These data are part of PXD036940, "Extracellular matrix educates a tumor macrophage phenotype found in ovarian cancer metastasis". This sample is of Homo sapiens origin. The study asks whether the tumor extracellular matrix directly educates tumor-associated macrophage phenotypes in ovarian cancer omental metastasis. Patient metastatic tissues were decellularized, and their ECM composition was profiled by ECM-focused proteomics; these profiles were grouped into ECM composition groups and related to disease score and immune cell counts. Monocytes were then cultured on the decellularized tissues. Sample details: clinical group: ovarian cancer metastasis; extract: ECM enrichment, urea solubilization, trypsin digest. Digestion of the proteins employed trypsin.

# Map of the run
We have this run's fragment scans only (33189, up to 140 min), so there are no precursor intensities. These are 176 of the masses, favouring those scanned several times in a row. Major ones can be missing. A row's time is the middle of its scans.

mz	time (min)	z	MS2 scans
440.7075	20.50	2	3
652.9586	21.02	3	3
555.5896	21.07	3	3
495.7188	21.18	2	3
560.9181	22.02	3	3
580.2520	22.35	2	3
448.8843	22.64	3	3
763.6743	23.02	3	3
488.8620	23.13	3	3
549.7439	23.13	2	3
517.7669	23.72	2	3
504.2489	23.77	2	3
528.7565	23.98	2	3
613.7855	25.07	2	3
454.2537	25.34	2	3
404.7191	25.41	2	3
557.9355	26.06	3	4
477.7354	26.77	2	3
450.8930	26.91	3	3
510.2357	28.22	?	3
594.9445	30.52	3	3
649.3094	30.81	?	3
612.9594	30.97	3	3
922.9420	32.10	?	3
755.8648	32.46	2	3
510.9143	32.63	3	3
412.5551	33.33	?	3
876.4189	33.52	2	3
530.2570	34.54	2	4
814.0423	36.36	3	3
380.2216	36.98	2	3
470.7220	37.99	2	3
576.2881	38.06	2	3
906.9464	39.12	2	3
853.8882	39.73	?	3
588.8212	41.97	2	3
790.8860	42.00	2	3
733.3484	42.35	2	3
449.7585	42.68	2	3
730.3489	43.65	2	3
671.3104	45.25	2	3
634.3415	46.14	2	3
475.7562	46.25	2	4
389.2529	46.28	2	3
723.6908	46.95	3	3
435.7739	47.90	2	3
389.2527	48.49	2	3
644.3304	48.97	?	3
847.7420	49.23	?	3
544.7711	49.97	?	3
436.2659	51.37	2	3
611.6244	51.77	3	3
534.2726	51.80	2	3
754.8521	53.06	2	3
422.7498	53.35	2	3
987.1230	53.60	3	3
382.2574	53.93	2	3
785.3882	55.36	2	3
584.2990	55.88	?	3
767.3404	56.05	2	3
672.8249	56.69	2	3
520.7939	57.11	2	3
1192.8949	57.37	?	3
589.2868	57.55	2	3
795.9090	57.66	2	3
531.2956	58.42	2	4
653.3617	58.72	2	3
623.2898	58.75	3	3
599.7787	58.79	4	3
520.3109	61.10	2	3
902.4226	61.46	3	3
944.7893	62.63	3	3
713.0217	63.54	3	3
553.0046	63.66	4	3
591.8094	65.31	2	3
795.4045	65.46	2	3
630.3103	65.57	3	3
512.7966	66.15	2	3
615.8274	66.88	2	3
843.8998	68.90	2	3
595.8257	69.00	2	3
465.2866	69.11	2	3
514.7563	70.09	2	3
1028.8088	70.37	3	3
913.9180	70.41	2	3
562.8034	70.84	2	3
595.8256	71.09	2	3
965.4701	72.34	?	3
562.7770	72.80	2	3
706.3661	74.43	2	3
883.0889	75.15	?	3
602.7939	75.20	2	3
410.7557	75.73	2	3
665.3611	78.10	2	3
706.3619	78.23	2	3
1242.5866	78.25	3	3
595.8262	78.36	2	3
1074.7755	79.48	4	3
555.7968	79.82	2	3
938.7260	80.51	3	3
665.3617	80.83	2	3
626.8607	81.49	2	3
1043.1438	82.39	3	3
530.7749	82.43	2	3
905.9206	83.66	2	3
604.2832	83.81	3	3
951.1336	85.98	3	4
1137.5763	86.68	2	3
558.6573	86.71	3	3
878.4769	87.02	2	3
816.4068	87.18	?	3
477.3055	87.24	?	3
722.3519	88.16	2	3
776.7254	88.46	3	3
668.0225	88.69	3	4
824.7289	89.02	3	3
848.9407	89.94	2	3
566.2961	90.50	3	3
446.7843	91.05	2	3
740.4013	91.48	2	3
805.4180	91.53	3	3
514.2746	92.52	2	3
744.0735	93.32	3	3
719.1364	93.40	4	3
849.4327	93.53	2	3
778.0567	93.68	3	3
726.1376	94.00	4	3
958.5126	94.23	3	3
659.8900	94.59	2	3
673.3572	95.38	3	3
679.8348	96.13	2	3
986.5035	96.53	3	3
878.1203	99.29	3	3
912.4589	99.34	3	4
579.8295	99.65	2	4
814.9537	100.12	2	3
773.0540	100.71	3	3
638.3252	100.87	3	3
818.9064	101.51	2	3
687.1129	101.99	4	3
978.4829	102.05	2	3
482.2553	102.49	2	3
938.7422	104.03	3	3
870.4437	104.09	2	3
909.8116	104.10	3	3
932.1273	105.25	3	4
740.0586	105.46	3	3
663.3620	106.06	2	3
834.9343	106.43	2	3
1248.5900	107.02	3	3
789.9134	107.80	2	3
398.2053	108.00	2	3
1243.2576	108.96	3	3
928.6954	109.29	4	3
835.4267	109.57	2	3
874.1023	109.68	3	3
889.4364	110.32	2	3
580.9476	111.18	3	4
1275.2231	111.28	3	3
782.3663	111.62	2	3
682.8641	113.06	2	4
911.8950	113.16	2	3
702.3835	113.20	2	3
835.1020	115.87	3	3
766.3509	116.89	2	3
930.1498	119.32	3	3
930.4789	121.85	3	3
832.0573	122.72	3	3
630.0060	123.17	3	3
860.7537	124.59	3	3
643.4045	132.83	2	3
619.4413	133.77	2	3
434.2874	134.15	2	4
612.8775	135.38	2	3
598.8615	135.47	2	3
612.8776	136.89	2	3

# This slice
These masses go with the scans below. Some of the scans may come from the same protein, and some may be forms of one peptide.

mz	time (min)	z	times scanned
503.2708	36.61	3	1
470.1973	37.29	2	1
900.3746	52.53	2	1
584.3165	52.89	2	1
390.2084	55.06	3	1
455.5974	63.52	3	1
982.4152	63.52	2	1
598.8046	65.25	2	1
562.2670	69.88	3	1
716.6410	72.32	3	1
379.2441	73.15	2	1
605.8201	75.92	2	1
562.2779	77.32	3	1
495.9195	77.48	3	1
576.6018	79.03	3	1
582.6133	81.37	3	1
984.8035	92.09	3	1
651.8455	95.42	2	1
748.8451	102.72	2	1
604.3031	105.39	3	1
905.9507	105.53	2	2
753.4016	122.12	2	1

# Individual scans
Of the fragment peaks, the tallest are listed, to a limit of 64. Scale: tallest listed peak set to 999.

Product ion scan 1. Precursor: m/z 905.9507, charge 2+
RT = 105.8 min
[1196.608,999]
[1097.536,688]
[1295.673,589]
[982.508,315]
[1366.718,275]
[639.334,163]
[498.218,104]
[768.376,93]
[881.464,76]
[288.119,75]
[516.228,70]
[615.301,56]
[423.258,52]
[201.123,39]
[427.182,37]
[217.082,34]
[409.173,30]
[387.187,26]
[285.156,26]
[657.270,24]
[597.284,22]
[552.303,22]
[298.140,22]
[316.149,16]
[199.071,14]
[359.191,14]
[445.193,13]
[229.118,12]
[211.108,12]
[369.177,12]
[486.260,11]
ID: EVSEAVVDTLESEYLK - near certain, 99%
Protein: Basement membrane-specific heparan sulfate proteoglycan core protein (HSPG2, P98160)
Peak annotations:
| m/z | ion |
|---|---|
| 199.071 | SE-H2O internal |
| 201.123 | a2 |
| 211.108 | b2-H2O |
| 217.082 | SE internal |
| 229.118 | b2 |
| 288.119 | SEA internal |
| 298.140 | b3-H2O |
| 316.149 | b3 |
| 387.187 | VSEA internal |
| 423.258 | y3 |
| 427.182 | b4-H2O |
| 445.193 | b4 |
| 498.218 | b5-H2O |
| 516.228 | b5 |
| 552.303 | y4 |
| 597.284 | b6-H2O |
| 615.301 | b6 |
| 639.334 | y5 |
| 768.376 | y6 |
| 881.464 | y7 |
| 982.508 | y8 |
| 1097.536 | y9 |
| 1196.608 | y10 |
| 1295.673 | y11 |
| 1366.718 | y12 |

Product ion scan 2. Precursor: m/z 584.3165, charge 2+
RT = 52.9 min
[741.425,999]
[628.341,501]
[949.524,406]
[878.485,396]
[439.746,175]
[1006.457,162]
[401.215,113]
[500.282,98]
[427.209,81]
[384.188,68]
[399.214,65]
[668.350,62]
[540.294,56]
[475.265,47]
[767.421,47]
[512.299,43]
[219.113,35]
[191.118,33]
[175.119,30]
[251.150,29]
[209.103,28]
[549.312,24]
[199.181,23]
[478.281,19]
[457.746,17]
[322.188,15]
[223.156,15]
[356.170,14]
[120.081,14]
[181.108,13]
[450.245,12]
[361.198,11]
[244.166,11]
ID: AFAHLQVPER - near certain, 99%
Protein: Basement membrane-specific heparan sulfate proteoglycan core protein (HSPG2, P98160)
Peak annotations:
| m/z | ion |
|---|---|
| 120.081 | immonium F |
| 175.119 | y1 |
| 181.108 | AH-CO internal |
| 191.118 | a2 |
| 209.103 | AH internal |
| 219.113 | b2 |
| 223.156 | HL-CO internal |
| 251.150 | HL internal |
| 322.188 | AHL internal |
| 356.170 | FAH internal |
| 384.188 | y3-NH3 |
| 399.214 | a4 |
| 401.215 | y3 |
| 427.209 | b4 |
| 439.746 | y7(2+) |
| 450.245 | AHLQ internal |
| 475.265 | y8(2+) |
| 478.281 | HLQV internal |
| 500.282 | y4 |
| 512.299 | a5 |
| 540.294 | b5 |
| 628.341 | y5 |
| 668.350 | b6 |
| 741.425 | y6 |
| 767.421 | b7 |
| 878.485 | y7 |
| 949.524 | y8 |

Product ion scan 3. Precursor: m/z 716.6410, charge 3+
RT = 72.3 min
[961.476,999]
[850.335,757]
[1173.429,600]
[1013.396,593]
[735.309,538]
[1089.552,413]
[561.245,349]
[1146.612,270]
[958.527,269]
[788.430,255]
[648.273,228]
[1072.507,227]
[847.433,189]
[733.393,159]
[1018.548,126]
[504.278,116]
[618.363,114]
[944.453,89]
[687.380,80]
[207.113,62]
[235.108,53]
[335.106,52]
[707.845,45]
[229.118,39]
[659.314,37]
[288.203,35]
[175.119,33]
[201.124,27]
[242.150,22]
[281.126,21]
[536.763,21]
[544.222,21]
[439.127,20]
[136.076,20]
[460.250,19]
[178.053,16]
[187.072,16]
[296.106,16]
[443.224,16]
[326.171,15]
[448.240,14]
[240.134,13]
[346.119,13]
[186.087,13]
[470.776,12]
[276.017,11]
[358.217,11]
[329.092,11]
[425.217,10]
ID: SFLGSQGIGQC[Carbamidomethyl]YDSSPC[Carbamidomethyl]ER - near certain, 99%
Protein: Basement membrane-specific heparan sulfate proteoglycan core protein (HSPG2, P98160)
Peak annotations:
| m/z | ion |
|---|---|
| 136.076 | immonium Y |
| 175.119 | y1 |
| 186.087 | QG internal |
| 207.113 | a2 |
| 235.108 | b2 |
| 281.126 | y4(2+) |
| 346.119 | GQC[Carbamidomethyl] internal |
| 439.127 | C[Carbamidomethyl]YD internal |
| 544.222 | y4-NH3 |
| 561.245 | y4 |
| 648.273 | y5 |
| 659.314 | b7-H2O |
| 735.309 | y6 |
| 847.433 | b9 |
| 850.335 | y7 |
| 1013.396 | y8 |
| 1173.429 | y9 |

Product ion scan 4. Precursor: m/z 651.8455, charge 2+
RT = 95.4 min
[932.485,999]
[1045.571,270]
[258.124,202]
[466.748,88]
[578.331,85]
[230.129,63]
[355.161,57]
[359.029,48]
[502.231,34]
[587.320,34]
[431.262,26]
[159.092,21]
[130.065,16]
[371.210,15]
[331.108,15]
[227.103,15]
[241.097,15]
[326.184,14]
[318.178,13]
ID: WALPEQFLGNK - near certain, 99%
Protein: Basement membrane-specific heparan sulfate proteoglycan core protein (HSPG2, P98160)
Peak annotations:
| m/z | ion |
|---|---|
| 159.092 | immonium W |
| 227.103 | PE internal |
| 230.129 | a2 |
| 258.124 | b2 |
| 318.178 | y3 |
| 355.161 | PEQ internal |
| 371.210 | b3 |
| 431.262 | y4 |
| 466.748 | y8(2+) |
| 502.231 | PEQF internal |
| 578.331 | y5 |
| 932.485 | y8 |
| 1045.571 | y9 |

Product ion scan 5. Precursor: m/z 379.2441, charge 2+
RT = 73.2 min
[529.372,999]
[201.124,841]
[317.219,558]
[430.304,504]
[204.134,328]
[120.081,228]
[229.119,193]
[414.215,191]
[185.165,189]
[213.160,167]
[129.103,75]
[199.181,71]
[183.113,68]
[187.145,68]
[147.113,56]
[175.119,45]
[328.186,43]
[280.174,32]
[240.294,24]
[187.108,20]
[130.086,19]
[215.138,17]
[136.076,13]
ID: DLVLLGK - near certain, 98%
Protein: Electron transfer flavoprotein subunit beta (ETFB, P38117) (or a close relative)
Peak annotations:
| m/z | ion |
|---|---|
| 129.103 | y1-H2O |
| 130.086 | y1-NH3 |
| 147.113 | y1 |
| 185.165 | LV-CO internal |
| 187.108 | y2-NH3 |
| 201.124 | a2 |
| 204.134 | y2 |
| 213.160 | LV internal |
| 229.119 | b2 |
| 317.219 | y3 |
| 328.186 | b3 |
| 430.304 | y4 |
| 529.372 | y5 |

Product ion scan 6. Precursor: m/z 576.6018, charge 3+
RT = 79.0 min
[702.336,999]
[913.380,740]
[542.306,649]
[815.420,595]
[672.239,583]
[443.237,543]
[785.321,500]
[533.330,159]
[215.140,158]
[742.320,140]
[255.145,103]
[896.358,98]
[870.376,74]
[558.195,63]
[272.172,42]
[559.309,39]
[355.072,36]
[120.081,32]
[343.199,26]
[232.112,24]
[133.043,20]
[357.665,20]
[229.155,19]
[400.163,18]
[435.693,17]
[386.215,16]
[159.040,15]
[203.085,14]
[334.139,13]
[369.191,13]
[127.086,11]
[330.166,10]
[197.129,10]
ID: [Carbamyl]-DFDHNLQLC[Carbamidomethyl]VGNPR - very likely, 90%
Protein: Chymase (CMA1, P23946)
Peak annotations:
| m/z | ion |
|---|---|
| 120.081 | immonium F |
| 133.043 | immonium C(cam) |
| 159.040 | b1 |
| 255.145 | y2-NH3 |
| 272.172 | y2 |
| 369.191 | y3-NH3 |
| 386.215 | y3 |
| 400.163 | FDH internal |
| 443.237 | y4 |
| 542.306 | y5 |
| 558.195 | b4 |
| 672.239 | b5 |
| 702.336 | y6 |
| 785.321 | b6 |
| 815.420 | y7 |
| 896.358 | b7-NH3 |
| 913.380 | b7 |

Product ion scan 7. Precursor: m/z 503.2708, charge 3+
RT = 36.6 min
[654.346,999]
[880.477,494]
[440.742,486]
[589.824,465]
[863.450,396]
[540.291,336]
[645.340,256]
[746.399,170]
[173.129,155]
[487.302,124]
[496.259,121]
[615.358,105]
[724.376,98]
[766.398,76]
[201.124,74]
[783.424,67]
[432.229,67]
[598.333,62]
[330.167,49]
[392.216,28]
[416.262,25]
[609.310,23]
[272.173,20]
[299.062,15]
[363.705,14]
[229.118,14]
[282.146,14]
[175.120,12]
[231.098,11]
ID: SLEVAQPGPSNRPR - near certain, 99%
Protein: Basement membrane-specific heparan sulfate proteoglycan core protein (HSPG2, P98160)
Peak annotations:
| m/z | ion |
|---|---|
| 173.129 | a2 |
| 175.120 | y1 |
| 201.124 | b2 |
| 229.118 | EV internal |
| 272.173 | y2 |
| 330.167 | b3 |
| 363.705 | y6(2+) |
| 392.216 | y7(2+) |
| 432.229 | y8-NH3(2+) |
| 440.742 | y8(2+) |
| 496.259 | y9-NH3(2+) |
| 540.291 | y10(2+) |
| 589.824 | y11(2+) |
| 609.310 | PGPSNR internal |
| 645.340 | y12-H2O(2+) |
| 654.346 | y12(2+) |
| 766.398 | y7-NH3 |
| 783.424 | y7 |
| 863.450 | y8-NH3 |
| 880.477 | y8 |

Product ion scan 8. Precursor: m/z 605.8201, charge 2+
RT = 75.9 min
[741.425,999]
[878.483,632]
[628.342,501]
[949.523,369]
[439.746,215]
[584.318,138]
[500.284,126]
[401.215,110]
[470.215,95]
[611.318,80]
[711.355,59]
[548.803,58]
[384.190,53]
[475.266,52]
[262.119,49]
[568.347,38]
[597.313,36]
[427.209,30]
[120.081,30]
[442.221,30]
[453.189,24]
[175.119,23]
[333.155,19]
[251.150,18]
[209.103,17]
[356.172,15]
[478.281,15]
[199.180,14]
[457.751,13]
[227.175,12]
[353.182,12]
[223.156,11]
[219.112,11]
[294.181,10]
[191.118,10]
Relative to scan 2, the neutral mass is about 43.01 Da heavier. Shared peaks include scan 2's y3, y4, y5, y6, y7, y7(2+), y8 and y8(2+). Shifted by that mass: that scan's b2 to 262.119, b4 to 470.215, b6 to 711.355.
ID: [Carbamyl]-AFAHLQVPER - likely, 80%
Protein: Basement membrane-specific heparan sulfate proteoglycan core protein (HSPG2, P98160), if the peptide is right
Peak annotations:
| m/z | ion |
|---|---|
| 120.081 | immonium F |
| 175.119 | y1 |
| 191.118 | FA-CO internal |
| 209.103 | AH internal |
| 219.112 | FA internal |
| 223.156 | HL-CO internal |
| 251.150 | HL internal |
| 262.119 | b2 |
| 333.155 | b3 |
| 356.172 | FAH internal |
| 384.190 | y3-NH3 |
| 401.215 | y3 |
| 439.746 | y7(2+) |
| 442.221 | a4 |
| 470.215 | b4 |
| 475.266 | y8(2+) |
| 478.281 | HLQV internal |
| 500.284 | y4 |
| 548.803 | y9(2+) |
| 597.313 | prec-NH3(2+) |
| 611.318 | y5-NH3 |
| 628.342 | y5 |
| 711.355 | b6 |
| 741.425 | y6 |
| 878.483 | y7 |
| 949.523 | y8 |

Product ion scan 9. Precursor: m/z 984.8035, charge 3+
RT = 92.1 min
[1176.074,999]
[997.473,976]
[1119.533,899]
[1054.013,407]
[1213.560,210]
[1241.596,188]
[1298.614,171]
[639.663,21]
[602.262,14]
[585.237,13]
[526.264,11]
ID: LENNMLMLPSVRPQ[Deamidated]DAGTYVC[Carbamidomethyl]TATNR - likely, 80%
Protein: Basement membrane-specific heparan sulfate proteoglycan core protein (HSPG2, P98160), if the peptide is right
Peak annotations:
| m/z | ion |
|---|---|
| 585.237 | b5-NH3 |
| 602.262 | b5 |
| 997.473 | y18(2+) |
| 1054.013 | y19(2+) |
| 1119.533 | y20(2+) |
| 1176.074 | y21(2+) |
| 1213.560 | y11 |
| 1241.596 | y22(2+) |
| 1298.614 | y23(2+) |

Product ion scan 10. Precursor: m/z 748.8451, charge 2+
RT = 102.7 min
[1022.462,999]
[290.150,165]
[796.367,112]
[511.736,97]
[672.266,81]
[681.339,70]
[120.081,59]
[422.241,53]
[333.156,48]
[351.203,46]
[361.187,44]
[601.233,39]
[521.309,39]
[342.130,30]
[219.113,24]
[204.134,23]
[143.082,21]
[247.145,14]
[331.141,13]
ID: [Carbamyl]-VFANPEDC[Carbamidomethyl]VAFGK - very likely, 85%
Protein: Microsomal glutathione S-transferase 1 (MGST1, P10620)
Peak annotations:
| m/z | ion |
|---|---|
| 120.081 | immonium F |
| 143.082 | b1 |
| 204.134 | y2 |
| 219.113 | FA internal |
| 290.150 | b2 |
| 331.141 | C[Carbamidomethyl]VA internal |
| 333.156 | FAN internal |
| 342.130 | PED internal |
| 351.203 | y3 |
| 361.187 | b3 |
| 422.241 | y4 |
| 511.736 | y9(2+) |
| 521.309 | y5 |
| 601.233 | PEDC[Carbamidomethyl]V internal |
| 672.266 | PEDC[Carbamidomethyl]VA internal |
| 681.339 | y6 |
| 796.367 | y7 |
| 1022.462 | y9 |

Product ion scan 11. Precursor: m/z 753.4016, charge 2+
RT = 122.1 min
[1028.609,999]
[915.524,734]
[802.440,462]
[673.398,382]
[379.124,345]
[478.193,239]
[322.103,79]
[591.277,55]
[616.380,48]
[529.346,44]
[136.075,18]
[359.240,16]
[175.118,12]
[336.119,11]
ID: [Carbamyl]-DYGVLLEGSGLALR - very likely, 85%
Protein: Thioredoxin-dependent peroxide reductase, mitochondrial (PRDX3, P30048)
Peak annotations:
| m/z | ion |
|---|---|
| 136.075 | immonium Y |
| 175.118 | y1 |
| 322.103 | b2 |
| 359.240 | y3 |
| 379.124 | b3 |
| 478.193 | b4 |
| 529.346 | y5 |
| 591.277 | b5 |
| 616.380 | y6 |
| 673.398 | y7 |
| 802.440 | y8 |
| 915.524 | y9 |
| 1028.609 | y10 |

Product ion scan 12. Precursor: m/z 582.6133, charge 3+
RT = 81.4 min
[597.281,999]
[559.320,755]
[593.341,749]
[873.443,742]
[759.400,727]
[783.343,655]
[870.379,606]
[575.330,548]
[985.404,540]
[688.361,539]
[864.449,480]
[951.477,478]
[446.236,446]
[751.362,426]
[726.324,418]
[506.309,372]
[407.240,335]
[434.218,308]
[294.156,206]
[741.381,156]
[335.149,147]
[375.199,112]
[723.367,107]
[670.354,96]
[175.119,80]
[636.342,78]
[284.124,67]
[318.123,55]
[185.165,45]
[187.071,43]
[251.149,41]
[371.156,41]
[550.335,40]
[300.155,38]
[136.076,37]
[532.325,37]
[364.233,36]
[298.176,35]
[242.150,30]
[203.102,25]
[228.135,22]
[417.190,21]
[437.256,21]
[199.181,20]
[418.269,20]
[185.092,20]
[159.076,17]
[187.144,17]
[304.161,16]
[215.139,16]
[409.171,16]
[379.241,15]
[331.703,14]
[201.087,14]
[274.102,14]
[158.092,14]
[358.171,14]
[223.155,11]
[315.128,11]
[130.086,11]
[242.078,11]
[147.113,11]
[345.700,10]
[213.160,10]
ID: [Carbamyl]-LHLVSPADSGEYVC[Carbamidomethyl]R - very likely, 90%
Protein: Basement membrane-specific heparan sulfate proteoglycan core protein (HSPG2, P98160)
Peak annotations:
| m/z | ion |
|---|---|
| 136.076 | immonium Y |
| 158.092 | y1-NH3 |
| 159.076 | AD-CO internal |
| 175.119 | y1 |
| 185.092 | SP internal |
| 185.165 | LV-CO internal |
| 187.071 | AD internal |
| 213.160 | LV internal |
| 223.155 | HL-CO internal |
| 251.149 | HL internal |
| 274.102 | ADS internal |
| 284.124 | PAD internal |
| 294.156 | b2 |
| 318.123 | y2-NH3 |
| 335.149 | y2 |
| 345.700 | b6(2+) |
| 371.156 | SPAD internal |
| 379.241 | a3 |
| 407.240 | b3 |
| 417.190 | y3-NH3 |
| 434.218 | y3 |
| 506.309 | b4 |
| 575.330 | b5-H2O |
| 593.341 | b5 |
| 597.281 | y4 |
| 726.324 | y5 |
| 783.343 | y6 |
| 870.379 | y7 |
| 985.404 | y8 |

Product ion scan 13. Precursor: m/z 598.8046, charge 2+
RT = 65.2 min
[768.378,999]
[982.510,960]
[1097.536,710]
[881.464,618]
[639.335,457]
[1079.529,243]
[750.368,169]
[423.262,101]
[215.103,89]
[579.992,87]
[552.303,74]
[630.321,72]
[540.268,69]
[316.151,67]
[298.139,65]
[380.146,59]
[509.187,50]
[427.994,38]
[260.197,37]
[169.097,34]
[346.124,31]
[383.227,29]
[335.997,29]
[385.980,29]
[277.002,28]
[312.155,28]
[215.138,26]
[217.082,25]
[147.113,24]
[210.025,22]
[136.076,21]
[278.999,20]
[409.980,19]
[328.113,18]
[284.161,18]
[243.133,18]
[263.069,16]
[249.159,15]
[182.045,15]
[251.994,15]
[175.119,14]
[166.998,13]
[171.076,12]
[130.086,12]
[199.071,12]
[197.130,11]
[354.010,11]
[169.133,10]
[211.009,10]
Against scan 1, the neutral mass is about 614.29 Da lighter. Shared peaks include that scan's y3, y4, y5, y6, y7, y8 and y9.
ID: VDTLESEYLK - near certain, 99%
Protein: Basement membrane-specific heparan sulfate proteoglycan core protein (HSPG2, P98160)
Peak annotations:
| m/z | ion |
|---|---|
| 130.086 | y1-NH3 |
| 136.076 | immonium Y |
| 147.113 | y1 |
| 197.130 | TL-H2O internal |
| 199.071 | DT-H2O internal |
| 215.103 | b2 |
| 215.138 | TL internal |
| 217.082 | DT internal |
| 243.133 | LE internal |
| 260.197 | y2 |
| 298.139 | b3-H2O |
| 316.151 | b3 |
| 328.113 | ESE-H2O internal |
| 346.124 | ESE internal |
| 380.146 | SEY internal |
| 423.262 | y3 |
| 509.187 | ESEY internal |
| 540.268 | b5-H2O |
| 552.303 | y4 |
| 639.335 | y5 |
| 750.368 | y6-H2O |
| 768.378 | y6 |
| 881.464 | y7 |
| 982.510 | y8 |
| 1079.529 | y9-H2O |
| 1097.536 | y9 |

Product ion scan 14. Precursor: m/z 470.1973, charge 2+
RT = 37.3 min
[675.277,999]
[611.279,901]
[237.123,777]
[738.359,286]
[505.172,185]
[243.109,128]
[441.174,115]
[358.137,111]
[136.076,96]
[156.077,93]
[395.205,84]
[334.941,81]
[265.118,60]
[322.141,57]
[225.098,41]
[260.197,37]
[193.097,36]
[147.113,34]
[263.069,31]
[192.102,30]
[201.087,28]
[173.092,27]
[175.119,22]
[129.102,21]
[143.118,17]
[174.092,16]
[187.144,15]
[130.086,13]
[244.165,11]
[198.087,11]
ID: TYGLM[Oxidation]DSH - near certain, 99%
Protein: Basement membrane-specific heparan sulfate proteoglycan core protein (HSPG2, P98160)
Peak annotations:
| m/z | ion |
|---|---|
| 136.076 | immonium Y |
| 156.077 | y1 |
| 225.098 | y2-H2O |
| 237.123 | a2 |
| 243.109 | y2 |
| 263.069 | M[Oxidation]D internal |
| 265.118 | b2 |
| 322.141 | b3 |
| 358.137 | y3 |
| 441.174 | y4-CH4SO |
| 505.172 | y4 |
| 611.279 | y6-CH4SO |
| 675.277 | y6 |

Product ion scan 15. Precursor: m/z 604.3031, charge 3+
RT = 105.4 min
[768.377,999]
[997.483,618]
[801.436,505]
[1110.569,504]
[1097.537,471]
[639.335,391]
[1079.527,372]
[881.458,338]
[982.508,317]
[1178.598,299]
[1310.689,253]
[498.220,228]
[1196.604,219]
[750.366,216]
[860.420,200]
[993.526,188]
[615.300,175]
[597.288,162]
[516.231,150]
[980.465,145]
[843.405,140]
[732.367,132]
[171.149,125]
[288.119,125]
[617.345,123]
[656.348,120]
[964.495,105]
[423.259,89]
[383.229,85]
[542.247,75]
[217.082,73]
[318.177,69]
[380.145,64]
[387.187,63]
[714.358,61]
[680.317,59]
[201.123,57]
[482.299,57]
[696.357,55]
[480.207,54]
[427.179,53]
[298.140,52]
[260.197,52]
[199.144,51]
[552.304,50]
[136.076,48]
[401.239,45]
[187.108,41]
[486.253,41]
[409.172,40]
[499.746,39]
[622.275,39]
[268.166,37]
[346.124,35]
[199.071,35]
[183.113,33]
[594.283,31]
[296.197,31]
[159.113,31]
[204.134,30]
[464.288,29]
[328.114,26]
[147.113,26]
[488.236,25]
Same neutral mass as scan 1, in a different charge state and at about the same time. Recurring here: that scan's y3, y4, y5, y6, y7, y8, y9 and y10.
ID: EVSEAVVDTLESEYLK - near certain, 98%
Protein: Basement membrane-specific heparan sulfate proteoglycan core protein (HSPG2, P98160)
Peak annotations:
| m/z | ion |
|---|---|
| 136.076 | immonium Y |
| 147.113 | y1 |
| 159.113 | VS-CO internal |
| 187.108 | VS internal |
| 199.071 | SE-H2O internal |
| 201.123 | a2 |
| 217.082 | SE internal |
| 260.197 | y2 |
| 288.119 | SEA internal |
| 298.140 | b3-H2O |
| 328.114 | ESE-H2O internal |
| 346.124 | ESE internal |
| 380.145 | SEY internal |
| 387.187 | VSEA internal |
| 423.259 | y3 |
| 427.179 | b4-H2O |
| 488.236 | a5 |
| 498.220 | b5-H2O |
| 516.231 | b5 |
| 552.304 | y4 |
| 597.288 | b6-H2O |
| 615.300 | b6 |
| 639.335 | y5 |
| 696.357 | b7-H2O |
| 750.366 | y6-H2O |
| 768.377 | y6 |
| 881.458 | y7 |
| 964.495 | y8-H2O |
| 982.508 | y8 |
| 1079.527 | y9-H2O |
| 1097.537 | y9 |
| 1178.598 | y10-H2O |
| 1196.604 | y10 |
Likely also present: VVSVLTVLHQDWLNGK (3+, m/z 603.34): b2 199.144, y2 204.134, y3 318.177, y5 617.345, y6 732.367, y7 860.420, y8 997.483, y9 1110.569, y11 1310.689

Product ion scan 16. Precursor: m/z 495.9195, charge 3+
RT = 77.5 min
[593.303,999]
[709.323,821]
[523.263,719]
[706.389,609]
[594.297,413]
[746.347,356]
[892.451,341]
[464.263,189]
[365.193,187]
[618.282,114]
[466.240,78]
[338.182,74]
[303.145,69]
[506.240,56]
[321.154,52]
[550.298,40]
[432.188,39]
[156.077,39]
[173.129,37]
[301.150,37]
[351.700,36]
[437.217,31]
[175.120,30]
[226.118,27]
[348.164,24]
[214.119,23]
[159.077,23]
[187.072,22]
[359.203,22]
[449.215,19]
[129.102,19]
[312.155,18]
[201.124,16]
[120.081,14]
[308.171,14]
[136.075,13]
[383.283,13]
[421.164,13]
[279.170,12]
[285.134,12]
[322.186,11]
ID: [Carbamyl]-IAHVELADAGQYR - very likely, 85%
Protein: Basement membrane-specific heparan sulfate proteoglycan core protein (HSPG2, P98160)
Peak annotations:
| m/z | ion |
|---|---|
| 129.102 | a1 |
| 136.075 | immonium Y |
| 159.077 | AD-CO internal |
| 175.120 | y1 |
| 187.072 | AD internal |
| 308.171 | AHV internal |
| 321.154 | y2-NH3 |
| 338.182 | y2 |
| 365.193 | b3 |
| 437.217 | AHVE internal |
| 449.215 | y3-NH3 |
| 464.263 | b4 |
| 466.240 | y3 |
| 506.240 | y4-NH3 |
| 523.263 | y4 |
| 593.303 | b5 |
| 594.297 | y5 |
| 706.389 | b6 |
| 709.323 | y6 |
| 892.451 | b8 |

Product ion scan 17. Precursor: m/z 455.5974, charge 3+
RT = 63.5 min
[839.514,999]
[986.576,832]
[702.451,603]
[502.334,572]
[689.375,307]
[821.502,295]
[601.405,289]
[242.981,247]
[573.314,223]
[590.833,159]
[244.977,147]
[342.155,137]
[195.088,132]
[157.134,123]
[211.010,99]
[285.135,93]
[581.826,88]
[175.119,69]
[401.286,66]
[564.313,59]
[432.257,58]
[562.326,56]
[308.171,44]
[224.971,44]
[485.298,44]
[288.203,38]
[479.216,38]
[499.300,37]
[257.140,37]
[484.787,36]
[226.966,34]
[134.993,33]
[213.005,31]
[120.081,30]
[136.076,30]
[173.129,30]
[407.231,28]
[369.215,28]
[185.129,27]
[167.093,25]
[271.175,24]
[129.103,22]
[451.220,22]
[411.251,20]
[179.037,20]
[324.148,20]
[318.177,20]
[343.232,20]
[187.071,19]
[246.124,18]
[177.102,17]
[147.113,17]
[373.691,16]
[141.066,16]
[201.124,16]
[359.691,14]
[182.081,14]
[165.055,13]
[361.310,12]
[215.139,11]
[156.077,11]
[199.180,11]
ID: ALGHFHTVTLLR - near certain, 99%
Protein: Basement membrane-specific heparan sulfate proteoglycan core protein (HSPG2, P98160)
Peak annotations:
| m/z | ion |
|---|---|
| 120.081 | immonium F |
| 157.134 | a2 |
| 167.093 | GH-CO internal |
| 173.129 | TV-CO internal |
| 175.119 | y1 |
| 185.129 | b2 |
| 195.088 | GH internal |
| 201.124 | TV internal |
| 215.139 | TL internal |
| 257.140 | HF-CO internal |
| 271.175 | y2-NH3 |
| 285.135 | HF internal |
| 288.203 | y2 |
| 308.171 | LGH internal |
| 342.155 | GHF internal |
| 373.691 | b7-H2O(2+) |
| 401.286 | y3 |
| 411.251 | y7-H2O(2+) |
| 479.216 | GHFH internal |
| 484.787 | y8-H2O(2+) |
| 502.334 | y4 |
| 562.326 | y9(2+) |
| 581.826 | y10-H2O(2+) |
| 590.833 | y10(2+) |
| 601.405 | y5 |
| 702.451 | y6 |
| 821.502 | y7-H2O |
| 839.514 | y7 |
| 986.576 | y8 |

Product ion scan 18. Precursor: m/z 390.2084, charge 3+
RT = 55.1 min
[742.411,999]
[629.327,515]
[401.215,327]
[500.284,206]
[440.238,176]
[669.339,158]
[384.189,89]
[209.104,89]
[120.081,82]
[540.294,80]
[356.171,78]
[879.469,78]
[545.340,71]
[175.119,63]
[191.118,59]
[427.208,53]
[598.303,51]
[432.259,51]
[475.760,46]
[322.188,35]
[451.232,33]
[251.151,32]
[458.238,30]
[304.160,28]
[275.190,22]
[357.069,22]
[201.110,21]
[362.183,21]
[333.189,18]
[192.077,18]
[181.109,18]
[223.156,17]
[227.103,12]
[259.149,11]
Against scan 2, the neutral mass is about 0.98 Da heavier. Shared peaks include that scan's b4, b5, y1, y3 and y4. Moved by the same mass, divided by the ion's charge: that scan's b6 to 669.339, y5 to 629.327, y6 to 742.411, y7 to 879.469, y7(2+) to 440.238.
ID: AFAHLQ[Deamidated]VPER - near certain, 99%
Protein: Basement membrane-specific heparan sulfate proteoglycan core protein (HSPG2, P98160)
Peak annotations:
| m/z | ion |
|---|---|
| 120.081 | immonium F |
| 175.119 | y1 |
| 181.109 | AH-CO internal |
| 191.118 | a2 |
| 201.110 | y3(2+) |
| 209.104 | AH internal |
| 223.156 | HL-CO internal |
| 227.103 | PE internal |
| 251.151 | HL internal |
| 304.160 | y2 |
| 322.188 | AHL internal |
| 356.171 | FAH internal |
| 384.189 | y3-NH3 |
| 401.215 | y3 |
| 427.208 | b4 |
| 440.238 | y7(2+) |
| 451.232 | AHLQ[Deamidated] internal |
| 475.760 | y8(2+) |
| 500.284 | y4 |
| 540.294 | b5 |
| 629.327 | y5 |
| 669.339 | b6 |
| 742.411 | y6 |
| 879.469 | y7 |

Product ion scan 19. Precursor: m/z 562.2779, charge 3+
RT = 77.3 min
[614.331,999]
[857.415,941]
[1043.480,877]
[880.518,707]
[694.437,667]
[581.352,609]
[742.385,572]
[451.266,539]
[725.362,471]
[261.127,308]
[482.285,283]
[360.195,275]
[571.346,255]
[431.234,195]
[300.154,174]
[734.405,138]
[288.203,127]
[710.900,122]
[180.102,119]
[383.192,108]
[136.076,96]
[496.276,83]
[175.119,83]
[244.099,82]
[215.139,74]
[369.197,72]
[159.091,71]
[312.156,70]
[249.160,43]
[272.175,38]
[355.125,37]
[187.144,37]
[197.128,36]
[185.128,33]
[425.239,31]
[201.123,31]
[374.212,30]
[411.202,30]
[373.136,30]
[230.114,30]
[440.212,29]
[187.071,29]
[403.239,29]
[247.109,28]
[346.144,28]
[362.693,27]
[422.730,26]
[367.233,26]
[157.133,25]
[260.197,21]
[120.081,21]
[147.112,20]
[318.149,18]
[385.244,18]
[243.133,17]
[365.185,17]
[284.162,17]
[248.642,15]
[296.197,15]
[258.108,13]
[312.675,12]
ID: LAN[Deamidated]LTQGEDQYYLR - very likely, 90%
Protein: Clusterin (CLU, P10909)
Peak annotations:
| m/z | ion |
|---|---|
| 136.076 | immonium Y |
| 157.133 | a2 |
| 175.119 | y1 |
| 185.128 | b2 |
| 187.071 | AN[Deamidated] internal |
| 187.144 | LT-CO internal |
| 197.128 | LT-H2O internal |
| 215.139 | LT internal |
| 230.114 | TQ internal |
| 288.203 | y2 |
| 300.154 | b3 |
| 355.125 | EDQ-H2O internal |
| 373.136 | EDQ internal |
| 451.266 | y3 |
| 496.276 | b5-H2O |
| 614.331 | y4 |
| 725.362 | y5-NH3 |
| 742.385 | y5 |
| 857.415 | y6 |
| 1043.480 | y8 |

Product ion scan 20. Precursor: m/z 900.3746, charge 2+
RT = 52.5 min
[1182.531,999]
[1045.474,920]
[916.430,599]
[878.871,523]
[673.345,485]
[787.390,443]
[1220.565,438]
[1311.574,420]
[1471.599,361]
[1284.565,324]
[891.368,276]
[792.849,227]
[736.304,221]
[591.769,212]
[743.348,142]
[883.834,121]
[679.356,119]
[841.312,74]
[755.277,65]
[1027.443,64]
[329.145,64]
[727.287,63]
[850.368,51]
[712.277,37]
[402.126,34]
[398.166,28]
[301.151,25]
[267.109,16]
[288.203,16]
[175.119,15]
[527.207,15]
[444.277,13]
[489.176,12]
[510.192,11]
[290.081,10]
ID: [Carbamyl]-GDLC[Carbamidomethyl]EHEENPC[Carbamidomethyl]QLR - likely, 80%
Protein: Basement membrane-specific heparan sulfate proteoglycan core protein (HSPG2, P98160), if the peptide is right
Peak annotations:
| m/z | ion |
|---|---|
| 175.119 | y1 |
| 267.109 | EH internal |
| 288.203 | y2 |
| 290.081 | C[Carbamidomethyl]E internal |
| 301.151 | a3 |
| 329.145 | b3 |
| 489.176 | b4 |
| 510.192 | HEEN internal |
| 591.769 | y9(2+) |
| 673.345 | y5 |
| 727.287 | a6 |
| 736.304 | y11(2+) |
| 755.277 | b6 |
| 787.390 | y6 |
| 792.849 | y12(2+) |
| 850.368 | y13(2+) |
| 891.368 | prec-H2O(2+) |
| 916.430 | y7 |
| 1045.474 | y8 |
| 1182.531 | y9 |
| 1311.574 | y10 |
| 1471.599 | y11 |

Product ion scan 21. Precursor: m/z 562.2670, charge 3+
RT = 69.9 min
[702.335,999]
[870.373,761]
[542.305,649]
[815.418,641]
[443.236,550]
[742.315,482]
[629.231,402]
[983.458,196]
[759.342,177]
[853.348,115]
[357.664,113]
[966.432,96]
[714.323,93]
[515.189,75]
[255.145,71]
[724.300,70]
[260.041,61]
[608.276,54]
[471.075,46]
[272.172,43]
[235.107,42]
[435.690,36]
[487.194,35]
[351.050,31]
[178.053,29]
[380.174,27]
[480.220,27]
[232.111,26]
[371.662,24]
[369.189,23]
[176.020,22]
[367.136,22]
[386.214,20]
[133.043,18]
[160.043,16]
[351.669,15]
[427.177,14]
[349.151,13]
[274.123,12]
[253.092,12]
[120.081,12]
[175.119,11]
Relative to scan 6, the neutral mass is about 43.00 Da lighter. The peaks in common include scan 6's y2, y3, y4, y5, y6 and y7. Moved by the same mass: scan 6's b4 to 515.189, b5 to 629.231, b6 to 742.315, b7 to 870.373.
ID: DFDHNLQLC[Carbamidomethyl]VGNPR - near certain, 99%
Protein: Chymase (CMA1, P23946)
Peak annotations:
| m/z | ion |
|---|---|
| 120.081 | immonium F |
| 133.043 | immonium C(cam) |
| 175.119 | y1 |
| 235.107 | a2 |
| 253.092 | DH internal |
| 255.145 | y2-NH3 |
| 272.172 | y2 |
| 274.123 | LC[Carbamidomethyl] internal |
| 351.669 | y6(2+) |
| 367.136 | DHN internal |
| 369.189 | y3-NH3 |
| 371.662 | b6(2+) |
| 386.214 | y3 |
| 427.177 | b7-NH3(2+) |
| 435.690 | b7(2+) |
| 443.236 | y4 |
| 480.220 | DHNL internal |
| 487.194 | a4 |
| 515.189 | b4 |
| 542.305 | y5 |
| 629.231 | b5 |
| 702.335 | y6 |
| 714.323 | a6 |
| 724.300 | b6-H2O |
| 742.315 | b6 |
| 815.418 | y7 |
| 853.348 | b7-NH3 |
| 870.373 | b7 |
| 966.432 | b8-NH3 |
| 983.458 | b8 |

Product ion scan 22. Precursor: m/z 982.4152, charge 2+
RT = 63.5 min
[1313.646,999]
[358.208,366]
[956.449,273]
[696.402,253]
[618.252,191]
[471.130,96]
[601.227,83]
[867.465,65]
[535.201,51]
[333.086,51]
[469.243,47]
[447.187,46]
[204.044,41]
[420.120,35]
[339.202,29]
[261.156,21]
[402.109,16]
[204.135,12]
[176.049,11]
ID: [Carbamyl]-C[Carbamidomethyl]ESC[Carbamidomethyl]APGYEGNPIQPGGK - very likely, 90%
Protein: Basement membrane-specific heparan sulfate proteoglycan core protein (HSPG2, P98160)
Peak annotations:
| m/z | ion |
|---|---|
| 176.049 | a1 |
| 204.044 | b1 |
| 204.135 | y2 |
| 261.156 | y3 |
| 333.086 | b2 |
| 339.202 | PIQ internal |
| 358.208 | y4 |
| 402.109 | b3-H2O |
| 420.120 | b3 |
| 447.187 | PGYE internal |
| 469.243 | y5-NH3 |
| 618.252 | PGYEGN internal |
| 696.402 | y7 |
| 867.465 | y9 |
| 1313.646 | y13 |

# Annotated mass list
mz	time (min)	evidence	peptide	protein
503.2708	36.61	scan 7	SLEVAQPGPSNRPR	HSPG2
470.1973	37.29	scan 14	TYGLM[Oxidation]DSH	HSPG2
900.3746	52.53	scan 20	[Carbamyl]-GDLC[Carbamidomethyl]EHEENPC[Carbamidomethyl]QLR (uncertain)	HSPG2, if the peptide is right
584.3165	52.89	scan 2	AFAHLQVPER	HSPG2
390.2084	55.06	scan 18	AFAHLQ[Deamidated]VPER	HSPG2
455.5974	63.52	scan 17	ALGHFHTVTLLR	HSPG2
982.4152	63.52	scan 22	[Carbamyl]-C[Carbamidomethyl]ESC[Carbamidomethyl]APGYEGNPIQPGGK	HSPG2
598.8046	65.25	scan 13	VDTLESEYLK	HSPG2
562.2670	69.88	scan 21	DFDHNLQLC[Carbamidomethyl]VGNPR	CMA1
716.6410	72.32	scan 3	SFLGSQGIGQC[Carbamidomethyl]YDSSPC[Carbamidomethyl]ER	HSPG2
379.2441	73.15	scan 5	DLVLLGK	ETFB (or a close relative)
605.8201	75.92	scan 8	[Carbamyl]-AFAHLQVPER (uncertain)	HSPG2, if the peptide is right
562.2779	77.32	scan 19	LAN[Deamidated]LTQGEDQYYLR	CLU
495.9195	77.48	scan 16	[Carbamyl]-IAHVELADAGQYR	HSPG2
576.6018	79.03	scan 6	[Carbamyl]-DFDHNLQLC[Carbamidomethyl]VGNPR	CMA1
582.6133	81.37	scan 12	[Carbamyl]-LHLVSPADSGEYVC[Carbamidomethyl]R	HSPG2
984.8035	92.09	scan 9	LENNMLMLPSVRPQ[Deamidated]DAGTYVC[Carbamidomethyl]TATNR (uncertain)	HSPG2, if the peptide is right
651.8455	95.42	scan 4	WALPEQFLGNK	HSPG2
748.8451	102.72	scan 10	[Carbamyl]-VFANPEDC[Carbamidomethyl]VAFGK	MGST1
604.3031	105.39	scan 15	EVSEAVVDTLESEYLK	HSPG2
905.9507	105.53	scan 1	EVSEAVVDTLESEYLK	HSPG2
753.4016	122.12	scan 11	[Carbamyl]-DYGVLLEGSGLALR	PRDX3

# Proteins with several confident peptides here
- Scans 1, 2, 3, 4, 7, 12, 13, 14, 15, 16, 17, 18 and 22: 11 peptides of Basement membrane-specific heparan sulfate proteoglycan core protein (HSPG2, P98160). These scans cover residues 110-125, 596-606, 851-868, 1510-1523, 2978-2992, 3160-3167, 3542-3554, 3652-3661, 3753-3764 and 4092-4110 of its 4391 residues. Scans 8, 9 and 20 may belong here too.